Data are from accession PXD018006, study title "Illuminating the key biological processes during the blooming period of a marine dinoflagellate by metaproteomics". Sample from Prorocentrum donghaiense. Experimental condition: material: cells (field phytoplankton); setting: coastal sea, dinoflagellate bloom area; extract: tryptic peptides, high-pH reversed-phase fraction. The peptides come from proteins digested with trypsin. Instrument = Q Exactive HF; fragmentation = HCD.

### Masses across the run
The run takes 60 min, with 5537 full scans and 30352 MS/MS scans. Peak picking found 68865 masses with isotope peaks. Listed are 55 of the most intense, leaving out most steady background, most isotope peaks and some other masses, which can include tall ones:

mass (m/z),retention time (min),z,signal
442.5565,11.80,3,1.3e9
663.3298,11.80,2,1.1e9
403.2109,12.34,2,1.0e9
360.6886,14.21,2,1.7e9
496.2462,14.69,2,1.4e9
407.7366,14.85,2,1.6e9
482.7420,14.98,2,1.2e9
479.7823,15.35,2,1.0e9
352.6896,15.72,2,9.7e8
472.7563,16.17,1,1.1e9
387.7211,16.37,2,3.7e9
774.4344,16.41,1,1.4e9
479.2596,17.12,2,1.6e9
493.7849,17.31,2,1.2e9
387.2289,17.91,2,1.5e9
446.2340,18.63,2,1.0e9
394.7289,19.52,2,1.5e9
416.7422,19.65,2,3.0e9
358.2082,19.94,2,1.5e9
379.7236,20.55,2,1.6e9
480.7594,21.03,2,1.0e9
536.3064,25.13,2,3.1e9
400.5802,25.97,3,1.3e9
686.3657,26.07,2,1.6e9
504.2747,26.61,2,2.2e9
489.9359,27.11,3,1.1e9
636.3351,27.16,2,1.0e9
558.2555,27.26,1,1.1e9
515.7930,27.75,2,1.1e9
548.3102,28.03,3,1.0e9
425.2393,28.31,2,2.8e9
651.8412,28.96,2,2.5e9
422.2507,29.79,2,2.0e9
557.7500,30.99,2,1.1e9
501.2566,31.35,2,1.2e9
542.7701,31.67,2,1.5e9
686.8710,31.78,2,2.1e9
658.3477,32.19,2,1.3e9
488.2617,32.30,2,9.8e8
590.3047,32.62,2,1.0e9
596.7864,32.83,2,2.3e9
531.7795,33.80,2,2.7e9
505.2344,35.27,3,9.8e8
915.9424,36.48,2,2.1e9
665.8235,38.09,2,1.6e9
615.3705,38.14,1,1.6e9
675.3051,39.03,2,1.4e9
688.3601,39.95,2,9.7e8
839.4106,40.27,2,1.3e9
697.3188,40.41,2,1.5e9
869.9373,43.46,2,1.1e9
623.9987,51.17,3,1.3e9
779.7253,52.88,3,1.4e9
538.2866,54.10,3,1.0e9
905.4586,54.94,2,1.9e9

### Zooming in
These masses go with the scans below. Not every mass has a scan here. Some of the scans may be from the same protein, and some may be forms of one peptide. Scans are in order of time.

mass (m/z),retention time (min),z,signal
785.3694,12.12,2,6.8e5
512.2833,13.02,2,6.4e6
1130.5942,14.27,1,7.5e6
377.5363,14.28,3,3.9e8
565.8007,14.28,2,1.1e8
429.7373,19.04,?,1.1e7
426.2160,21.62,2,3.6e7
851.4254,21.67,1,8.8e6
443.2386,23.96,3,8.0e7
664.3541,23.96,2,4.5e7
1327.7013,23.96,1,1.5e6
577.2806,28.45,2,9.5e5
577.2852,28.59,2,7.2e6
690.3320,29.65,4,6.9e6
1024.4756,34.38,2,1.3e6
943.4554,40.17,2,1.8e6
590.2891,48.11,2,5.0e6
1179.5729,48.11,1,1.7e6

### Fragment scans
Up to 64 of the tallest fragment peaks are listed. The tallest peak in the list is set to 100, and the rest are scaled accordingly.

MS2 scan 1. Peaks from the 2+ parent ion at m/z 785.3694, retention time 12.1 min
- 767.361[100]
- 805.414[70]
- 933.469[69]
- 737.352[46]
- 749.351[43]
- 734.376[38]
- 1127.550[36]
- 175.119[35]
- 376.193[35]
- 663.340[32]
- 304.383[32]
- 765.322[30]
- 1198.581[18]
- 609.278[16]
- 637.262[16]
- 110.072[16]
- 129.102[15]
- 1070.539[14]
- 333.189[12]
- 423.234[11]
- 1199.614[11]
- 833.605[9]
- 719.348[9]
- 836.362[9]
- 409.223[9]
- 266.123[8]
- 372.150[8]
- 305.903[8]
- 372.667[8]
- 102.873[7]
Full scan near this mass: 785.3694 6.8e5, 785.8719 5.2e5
Match: AGDGAAGHQAASTVGGSR
Confidence in the match: very high
Peak annotations:
110.07  imm(H)
175.12  y1
266.12  int HQ
372.15  b5
376.19  y4
637.26  b8
663.34  y7
734.38  y8
765.32  b9
805.41  y9
836.36  b10
933.47  y10
1070.54  y11
1127.55  y12
1198.58  y13

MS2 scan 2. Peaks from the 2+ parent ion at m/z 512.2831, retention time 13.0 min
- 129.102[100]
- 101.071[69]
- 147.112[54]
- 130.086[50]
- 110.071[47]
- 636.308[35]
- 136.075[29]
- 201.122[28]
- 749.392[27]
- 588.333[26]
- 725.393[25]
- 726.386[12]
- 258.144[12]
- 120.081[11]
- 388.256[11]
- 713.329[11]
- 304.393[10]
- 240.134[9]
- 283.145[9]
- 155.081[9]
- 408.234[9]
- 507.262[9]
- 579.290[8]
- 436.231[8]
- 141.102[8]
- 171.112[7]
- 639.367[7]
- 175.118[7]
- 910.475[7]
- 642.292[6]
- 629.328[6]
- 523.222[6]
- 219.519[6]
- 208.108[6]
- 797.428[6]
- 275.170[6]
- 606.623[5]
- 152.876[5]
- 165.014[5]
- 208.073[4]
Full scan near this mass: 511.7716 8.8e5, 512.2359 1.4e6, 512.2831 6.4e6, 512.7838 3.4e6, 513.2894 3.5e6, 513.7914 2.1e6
Match: LGQHAELQK
Confidence in the match: very high
Peak annotations:
101.07  imm(Q)
110.07  imm(H)
129.10  y1-H2O
130.09  y1-NH3
147.11  y1
171.11  b2
258.14  y2-NH3
275.17  y2
388.26  y3
408.23  a4
436.23  b4
507.26  b5
588.33  y5
636.31  b6
725.39  y6
749.39  b7
910.48  y8

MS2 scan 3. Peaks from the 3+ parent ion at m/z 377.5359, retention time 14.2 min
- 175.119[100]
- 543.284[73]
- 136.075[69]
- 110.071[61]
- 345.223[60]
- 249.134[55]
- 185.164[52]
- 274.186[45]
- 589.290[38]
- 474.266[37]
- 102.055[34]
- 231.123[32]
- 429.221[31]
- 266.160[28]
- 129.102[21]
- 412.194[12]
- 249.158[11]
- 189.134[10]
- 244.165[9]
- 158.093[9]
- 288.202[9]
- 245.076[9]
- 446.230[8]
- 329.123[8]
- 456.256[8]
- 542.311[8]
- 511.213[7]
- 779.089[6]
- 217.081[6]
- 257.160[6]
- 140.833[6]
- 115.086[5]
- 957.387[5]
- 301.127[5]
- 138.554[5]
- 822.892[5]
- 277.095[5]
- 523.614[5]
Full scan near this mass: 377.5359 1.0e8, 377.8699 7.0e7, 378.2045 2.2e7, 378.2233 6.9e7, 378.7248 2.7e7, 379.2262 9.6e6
Match: KHYIDEAVR
Confidence in the match: very high
Peak annotations:
102.06  imm(E)
110.07  imm(H)
136.08  imm(Y)
158.09  y1-NH3
175.12  y1
217.08  int DE-CO
245.08  int DE
249.13  b2-NH3
257.16  y2-NH3
266.16  b2
274.19  y2
301.13  int HY
345.22  y3
412.19  b3-NH3
429.22  b3
456.26  y4-H2O
474.27  y4
542.31  b4
589.29  y5

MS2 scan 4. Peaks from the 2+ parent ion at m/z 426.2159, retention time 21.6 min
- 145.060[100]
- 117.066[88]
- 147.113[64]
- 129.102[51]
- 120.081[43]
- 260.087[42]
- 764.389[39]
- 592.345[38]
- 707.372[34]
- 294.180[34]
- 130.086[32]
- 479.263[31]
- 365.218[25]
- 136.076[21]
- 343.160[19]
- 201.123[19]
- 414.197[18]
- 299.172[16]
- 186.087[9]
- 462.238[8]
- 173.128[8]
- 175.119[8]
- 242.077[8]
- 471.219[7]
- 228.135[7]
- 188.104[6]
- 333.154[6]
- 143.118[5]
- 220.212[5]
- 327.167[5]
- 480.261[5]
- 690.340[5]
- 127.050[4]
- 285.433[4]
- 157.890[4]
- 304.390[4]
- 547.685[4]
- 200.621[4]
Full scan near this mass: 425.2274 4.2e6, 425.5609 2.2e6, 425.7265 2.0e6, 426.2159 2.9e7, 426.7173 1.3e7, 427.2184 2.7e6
Match: SGDLNAFK
Confidence in the match: very high
Peak annotations:
117.07  a2
120.08  imm(F)
127.05  b2-H2O
129.10  y1-H2O
130.09  y1-NH3
145.06  b2
147.11  y1
186.09  int NA
228.14  int LN
242.08  b3-H2O
260.09  b3
294.18  y2
299.17  int LNA
333.15  int NAF
343.16  int DLN
365.22  y3
414.20  int DLNA
462.24  y4-NH3
479.26  y4
592.35  y5
690.34  y6-NH3
707.37  y6
764.39  y7

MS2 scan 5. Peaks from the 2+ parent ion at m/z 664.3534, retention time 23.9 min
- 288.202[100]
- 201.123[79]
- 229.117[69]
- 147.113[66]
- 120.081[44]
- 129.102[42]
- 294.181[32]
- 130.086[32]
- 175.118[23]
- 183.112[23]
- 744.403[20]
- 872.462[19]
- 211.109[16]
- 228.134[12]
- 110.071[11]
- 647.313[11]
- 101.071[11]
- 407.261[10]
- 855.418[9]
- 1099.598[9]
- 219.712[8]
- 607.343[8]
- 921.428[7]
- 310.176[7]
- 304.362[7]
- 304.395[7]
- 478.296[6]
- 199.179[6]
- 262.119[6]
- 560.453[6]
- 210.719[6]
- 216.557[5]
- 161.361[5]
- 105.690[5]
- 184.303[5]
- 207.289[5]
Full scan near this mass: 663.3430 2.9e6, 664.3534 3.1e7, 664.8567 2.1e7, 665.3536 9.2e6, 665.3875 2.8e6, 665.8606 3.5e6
Match: EVVQQHEALFK
Confidence in the match: very high
Peak annotations:
101.07  imm(Q)
110.07  imm(H)
120.08  imm(F)
129.10  y1-H2O
130.09  y1-NH3
147.11  y1
201.12  a2
211.11  b2-H2O
228.13  int VQ
229.12  b2
294.18  y2
310.18  b3-H2O
407.26  y3
478.30  y4
607.34  y5
744.40  y6
872.46  y7

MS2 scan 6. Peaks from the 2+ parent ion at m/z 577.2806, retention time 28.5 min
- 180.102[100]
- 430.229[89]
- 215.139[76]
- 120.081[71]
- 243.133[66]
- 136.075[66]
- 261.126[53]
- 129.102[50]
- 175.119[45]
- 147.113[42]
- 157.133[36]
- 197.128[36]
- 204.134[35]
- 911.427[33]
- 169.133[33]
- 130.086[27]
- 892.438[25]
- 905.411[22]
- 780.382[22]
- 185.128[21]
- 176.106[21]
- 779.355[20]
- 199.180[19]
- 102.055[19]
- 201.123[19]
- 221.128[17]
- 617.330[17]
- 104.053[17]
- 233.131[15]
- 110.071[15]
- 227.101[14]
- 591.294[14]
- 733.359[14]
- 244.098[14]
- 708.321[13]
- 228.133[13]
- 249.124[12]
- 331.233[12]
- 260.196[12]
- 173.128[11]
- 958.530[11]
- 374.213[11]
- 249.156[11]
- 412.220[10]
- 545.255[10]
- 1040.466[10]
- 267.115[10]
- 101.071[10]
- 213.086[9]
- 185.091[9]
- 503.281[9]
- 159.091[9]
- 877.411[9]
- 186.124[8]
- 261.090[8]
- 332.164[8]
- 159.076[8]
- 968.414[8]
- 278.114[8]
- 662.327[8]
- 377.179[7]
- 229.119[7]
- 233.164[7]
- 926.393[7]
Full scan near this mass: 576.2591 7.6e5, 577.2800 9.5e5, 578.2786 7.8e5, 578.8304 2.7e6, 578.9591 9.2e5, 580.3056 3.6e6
Match: IM(+15.99)LAYDPEGK selected as M+1
Confidence in the match: high
Peak annotations:
102.06  imm(E)
104.05  imm(M)
129.10  y1-H2O
130.09  y1-NH3
136.08  imm(Y)
147.11  y1
186.12  y2-H2O
197.13  b2-CH4SO
204.13  y2
233.13  a2
261.13  b2
332.16  int M(+15.99)LA
374.21  b3
412.22  y4-H2O
430.23  y4
545.26  y5
708.32  y6
779.36  y7
892.44  y8

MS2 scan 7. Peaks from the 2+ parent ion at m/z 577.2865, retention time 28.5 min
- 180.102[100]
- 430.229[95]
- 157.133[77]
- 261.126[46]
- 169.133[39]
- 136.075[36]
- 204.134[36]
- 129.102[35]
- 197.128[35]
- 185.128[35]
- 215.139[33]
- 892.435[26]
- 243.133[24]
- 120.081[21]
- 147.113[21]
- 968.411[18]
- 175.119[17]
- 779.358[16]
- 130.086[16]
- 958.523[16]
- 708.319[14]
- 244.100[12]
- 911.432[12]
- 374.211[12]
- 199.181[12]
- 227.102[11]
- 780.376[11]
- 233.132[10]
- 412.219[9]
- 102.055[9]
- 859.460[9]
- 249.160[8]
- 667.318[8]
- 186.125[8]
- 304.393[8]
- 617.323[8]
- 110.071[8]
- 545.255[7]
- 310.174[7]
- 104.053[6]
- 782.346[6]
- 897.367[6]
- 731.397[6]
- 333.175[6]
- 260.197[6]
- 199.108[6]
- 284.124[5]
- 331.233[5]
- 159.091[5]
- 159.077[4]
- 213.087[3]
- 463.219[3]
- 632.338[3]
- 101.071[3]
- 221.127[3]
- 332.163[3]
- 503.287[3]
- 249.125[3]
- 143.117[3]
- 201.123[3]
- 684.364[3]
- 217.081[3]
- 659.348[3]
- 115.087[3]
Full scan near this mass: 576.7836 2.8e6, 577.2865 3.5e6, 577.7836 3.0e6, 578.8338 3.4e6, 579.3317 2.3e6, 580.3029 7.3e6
Match: IM(+15.99)LAYDPEGK selected as M+1
Confidence in the match: very high
Peak annotations:
102.06  imm(E)
104.05  imm(M)
129.10  y1-H2O
130.09  y1-NH3
136.08  imm(Y)
147.11  y1
186.13  y2-H2O
197.13  b2-CH4SO
204.13  y2
233.13  a2
261.13  b2
284.12  int PEG
332.16  int M(+15.99)LA
333.18  y3
374.21  b3
412.22  y4-H2O
430.23  y4
463.22  int LAYD
545.26  y5
708.32  y6
779.36  y7
892.44  y8

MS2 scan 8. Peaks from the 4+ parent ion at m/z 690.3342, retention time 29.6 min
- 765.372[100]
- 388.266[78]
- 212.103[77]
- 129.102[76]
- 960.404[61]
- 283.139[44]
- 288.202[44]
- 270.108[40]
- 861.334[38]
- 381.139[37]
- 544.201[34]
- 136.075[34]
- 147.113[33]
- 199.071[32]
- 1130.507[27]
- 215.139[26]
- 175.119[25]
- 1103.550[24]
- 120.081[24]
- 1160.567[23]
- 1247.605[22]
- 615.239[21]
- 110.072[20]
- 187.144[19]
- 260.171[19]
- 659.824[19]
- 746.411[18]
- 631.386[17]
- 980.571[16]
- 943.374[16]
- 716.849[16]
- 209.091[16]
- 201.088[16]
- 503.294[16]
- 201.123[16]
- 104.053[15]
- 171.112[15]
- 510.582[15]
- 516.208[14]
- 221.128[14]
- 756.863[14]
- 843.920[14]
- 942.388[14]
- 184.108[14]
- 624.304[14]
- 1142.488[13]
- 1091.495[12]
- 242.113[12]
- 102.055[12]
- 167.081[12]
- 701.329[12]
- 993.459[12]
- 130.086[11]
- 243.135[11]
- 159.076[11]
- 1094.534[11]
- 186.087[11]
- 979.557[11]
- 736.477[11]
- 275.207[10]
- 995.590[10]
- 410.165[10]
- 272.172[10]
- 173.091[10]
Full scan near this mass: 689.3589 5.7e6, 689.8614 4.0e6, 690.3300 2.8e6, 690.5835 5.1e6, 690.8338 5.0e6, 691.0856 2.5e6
Match: EPGDYANGGVLGVPNASGPMEDKDAR(+14.02)K
Confidence in the match: moderate
Also possible: EPGDYANGGVLGVPNASGPMEDKD(+14.02)ARK (very low)
These differ only in where the modification sits.
Peak annotations, taking the likeliest candidate:
102.06  a1
104.05  imm(M)
129.10  y1-H2O
130.09  y1-NH3
136.08  imm(Y)
147.11  y1
159.08  int AS
171.11  int LG
184.11  int PN-CO
186.09  int AN
209.09  b2-H2O
212.10  int PN
242.11  int SGP
270.11  int PGD
283.14  int PNA
381.14  b4-H2O
388.27  y3
503.29  y4
510.58  y14+++
544.20  b5-H2O
615.24  b6-H2O
624.30  y11++
631.39  y5
659.82  y12++
716.85  y13++
746.41  y6
756.86  y14-NH3++
765.37  y14++
861.33  b9
942.39  b10-H2O
943.37  b10-NH3
960.40  b10
1103.55  y9
1130.51  b12
1160.57  y10
1247.61  y11

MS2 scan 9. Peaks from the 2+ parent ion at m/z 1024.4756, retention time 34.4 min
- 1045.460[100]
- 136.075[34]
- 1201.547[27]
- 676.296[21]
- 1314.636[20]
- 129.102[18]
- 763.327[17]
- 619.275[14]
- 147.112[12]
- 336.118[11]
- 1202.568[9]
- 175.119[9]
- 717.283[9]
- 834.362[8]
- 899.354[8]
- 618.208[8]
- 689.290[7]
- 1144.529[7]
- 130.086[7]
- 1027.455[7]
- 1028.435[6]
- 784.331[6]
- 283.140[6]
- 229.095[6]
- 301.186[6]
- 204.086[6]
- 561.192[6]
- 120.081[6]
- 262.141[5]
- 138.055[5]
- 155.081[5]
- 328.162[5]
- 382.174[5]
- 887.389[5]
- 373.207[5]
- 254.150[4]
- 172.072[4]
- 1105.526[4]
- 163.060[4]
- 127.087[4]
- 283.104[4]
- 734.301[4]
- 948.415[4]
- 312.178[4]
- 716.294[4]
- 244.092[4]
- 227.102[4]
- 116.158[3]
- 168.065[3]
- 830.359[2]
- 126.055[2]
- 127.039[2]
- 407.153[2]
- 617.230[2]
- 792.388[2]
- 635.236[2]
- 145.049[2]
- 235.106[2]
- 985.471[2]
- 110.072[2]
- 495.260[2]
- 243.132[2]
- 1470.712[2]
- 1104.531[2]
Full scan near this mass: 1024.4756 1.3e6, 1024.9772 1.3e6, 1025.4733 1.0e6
Match: GDYANGGVLGVPNASGPMEDK
Confidence in the match: very high
Peak annotations:
127.09  int GP-CO
129.10  y1-H2O
130.09  y1-NH3
136.08  imm(Y)
147.11  y1
155.08  int GP
172.07  int NG
235.11  int YA
254.15  int GVP
262.14  y2
283.14  int PNA
328.16  int NGGV
336.12  b3
407.15  b4
561.19  b6-NH3
617.23  b7-H2O
618.21  b7-NH3
619.28  y5
635.24  b7
676.30  y6
716.29  b8-H2O
717.28  b8-NH3
734.30  b8
763.33  y7
830.36  b9-NH3
834.36  y8
887.39  b10-NH3
948.42  y9
985.47  b11-H2O
1027.46  y10-H2O
1028.44  y10-NH3
1045.46  y10
1144.53  y11
1201.55  y12
1314.64  y13
1470.71  y15

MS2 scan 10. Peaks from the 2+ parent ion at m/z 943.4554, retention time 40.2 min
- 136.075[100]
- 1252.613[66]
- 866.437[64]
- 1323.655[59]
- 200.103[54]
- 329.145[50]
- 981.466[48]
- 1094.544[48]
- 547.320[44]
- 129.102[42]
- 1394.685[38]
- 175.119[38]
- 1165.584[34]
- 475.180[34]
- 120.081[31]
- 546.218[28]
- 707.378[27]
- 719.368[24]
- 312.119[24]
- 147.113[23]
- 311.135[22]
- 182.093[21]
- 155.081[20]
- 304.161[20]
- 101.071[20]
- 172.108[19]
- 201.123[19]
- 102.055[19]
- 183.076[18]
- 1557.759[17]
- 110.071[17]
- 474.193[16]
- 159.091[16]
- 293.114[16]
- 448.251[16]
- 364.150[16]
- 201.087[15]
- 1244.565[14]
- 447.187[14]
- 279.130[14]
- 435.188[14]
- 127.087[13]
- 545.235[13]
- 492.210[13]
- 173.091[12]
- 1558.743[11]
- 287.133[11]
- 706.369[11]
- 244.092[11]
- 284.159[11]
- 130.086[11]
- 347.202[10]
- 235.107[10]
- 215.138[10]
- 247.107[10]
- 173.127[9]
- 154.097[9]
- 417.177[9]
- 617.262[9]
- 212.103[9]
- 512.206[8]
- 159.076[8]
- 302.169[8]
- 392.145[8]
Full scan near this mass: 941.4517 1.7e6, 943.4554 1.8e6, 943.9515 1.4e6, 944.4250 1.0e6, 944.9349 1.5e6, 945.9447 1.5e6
Match: QAEYAASALDFGDVTTAR
Confidence in the match: high
Peak annotations:
101.07  a1
102.06  imm(E)
120.08  imm(F)
136.08  imm(Y)
155.08  int TA-H2O
159.08  int AS
172.11  a2
173.09  int TA
173.13  int VT-CO
175.12  y1
182.09  b2-H2O
183.08  b2-NH3
200.10  b2
201.09  int AE
201.12  int VT
235.11  int YA
284.16  int VTT-H2O
293.11  int EY
302.17  int VTT
311.14  b3-H2O
312.12  b3-NH3
329.15  b3
347.20  y3
364.15  int AEY
435.19  int AEYA
448.25  y4
474.19  b4-H2O
475.18  b4-NH3
492.21  b4
545.24  b5-H2O
546.22  b5-NH3
547.32  y5
617.26  b6-NH3
719.37  y7
866.44  y8
981.47  y9
1094.54  y10
1165.58  y11
1252.61  y12
1323.66  y13
1394.69  y14
1557.76  y15

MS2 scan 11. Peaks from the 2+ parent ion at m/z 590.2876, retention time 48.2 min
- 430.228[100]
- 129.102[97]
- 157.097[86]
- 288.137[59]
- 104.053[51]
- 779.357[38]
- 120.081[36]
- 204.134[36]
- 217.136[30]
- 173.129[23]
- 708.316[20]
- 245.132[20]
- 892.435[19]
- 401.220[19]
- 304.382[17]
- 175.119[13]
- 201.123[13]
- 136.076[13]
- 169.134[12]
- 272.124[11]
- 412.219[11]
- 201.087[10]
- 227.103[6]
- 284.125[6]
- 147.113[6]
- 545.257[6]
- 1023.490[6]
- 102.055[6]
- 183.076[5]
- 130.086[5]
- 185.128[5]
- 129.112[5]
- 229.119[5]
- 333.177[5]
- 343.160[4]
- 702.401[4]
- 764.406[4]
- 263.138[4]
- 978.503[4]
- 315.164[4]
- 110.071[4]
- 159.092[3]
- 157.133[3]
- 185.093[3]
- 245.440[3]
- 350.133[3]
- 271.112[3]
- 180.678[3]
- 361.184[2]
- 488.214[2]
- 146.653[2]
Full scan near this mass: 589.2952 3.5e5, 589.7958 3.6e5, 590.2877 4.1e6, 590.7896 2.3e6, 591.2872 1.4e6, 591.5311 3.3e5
Match: (+43.01)-IMLAYDPEGK
Confidence in the match: high
Peak annotations:
102.06  imm(E)
104.05  imm(M)
129.10  a1
130.09  y1-NH3
136.08  imm(Y)
147.11  y1
157.10  b1
157.13  int LA-CO
185.13  int LA
204.13  y2
217.14  int ML-CO
227.10  int PE
245.13  int ML
284.13  int PEG
288.14  b2
315.16  y3-H2O
333.18  y3
350.13  int AYD
401.22  b3
412.22  y4-H2O
430.23  y4
545.26  y5
708.32  y6
779.36  y7
892.44  y8
1023.49  y9

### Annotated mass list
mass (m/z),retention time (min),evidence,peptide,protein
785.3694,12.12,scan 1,AGDGAAGHQAASTVGGSR,Protein transport protein Sec61 subunit beta (A0ABN9Y6W6)
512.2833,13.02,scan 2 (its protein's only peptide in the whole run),LGQHAELQK,Uncharacterized protein (A0ABN9PRI3) (rests on one peptide)
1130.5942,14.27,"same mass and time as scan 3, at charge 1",KHYIDEAVR,40S ribosomal protein S3 (A0ABN9RFS7)
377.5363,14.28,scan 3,KHYIDEAVR,40S ribosomal protein S3 (A0ABN9RFS7)
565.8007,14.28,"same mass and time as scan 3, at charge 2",KHYIDEAVR,40S ribosomal protein S3 (A0ABN9RFS7)
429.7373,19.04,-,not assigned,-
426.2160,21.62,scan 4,SGDLNAFK,PCI domain-containing protein (A0ABN9TJ16)
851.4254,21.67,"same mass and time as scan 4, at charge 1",SGDLNAFK,PCI domain-containing protein (A0ABN9TJ16)
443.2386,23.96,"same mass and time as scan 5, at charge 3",EVVQQHEALFK,a variant or close relative of PCI domain-containing protein (A0ABN9TJ16)
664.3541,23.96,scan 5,EVVQQHEALFK,a variant or close relative of PCI domain-containing protein (A0ABN9TJ16)
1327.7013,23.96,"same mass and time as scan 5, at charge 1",EVVQQHEALFK,a variant or close relative of PCI domain-containing protein (A0ABN9TJ16)
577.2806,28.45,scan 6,IM(+15.99)LAYDPEGK selected as M+1,40S ribosomal protein S3 (A0ABN9RFS7)
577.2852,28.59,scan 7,IM(+15.99)LAYDPEGK selected as M+1,40S ribosomal protein S3 (A0ABN9RFS7)
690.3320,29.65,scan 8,EPGDYANGGVLGVPNASGPMEDKDAR(+14.02)K (site uncertain),Uncharacterized protein (A0ABN9SEK4)
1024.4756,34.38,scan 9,GDYANGGVLGVPNASGPMEDK,Uncharacterized protein (A0ABN9SEK4)
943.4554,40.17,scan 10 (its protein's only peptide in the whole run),QAEYAASALDFGDVTTAR,Vta1 C-terminal domain-containing protein (A0ABN9UVB0) (rests on one peptide)
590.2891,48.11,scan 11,(+43.01)-IMLAYDPEGK,40S ribosomal protein S3 (A0ABN9RFS7)
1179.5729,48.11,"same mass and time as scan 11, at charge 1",(+43.01)-IMLAYDPEGK,40S ribosomal protein S3 (A0ABN9RFS7)

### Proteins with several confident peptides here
- Scans 3, 6, 7 and 11: 2 peptides of 40S ribosomal protein S3 (PCOR1329_LOCUS20157, A0ABN9RFS7, Prorocentrum cordatum). These scans cover residues 167-175 and 190-199 of its 235 residues.
- Scans 4 and 5: 2 peptides of PCI domain-containing protein (PCOR1329_LOCUS39588, A0ABN9TJ16, Prorocentrum cordatum) or of its close relatives.
- Scans 8 and 9: 2 peptides of Uncharacterized protein (PCOR1329_LOCUS28592, A0ABN9SEK4, Prorocentrum cordatum). These scans cover residues 736-762 of its 805 residues.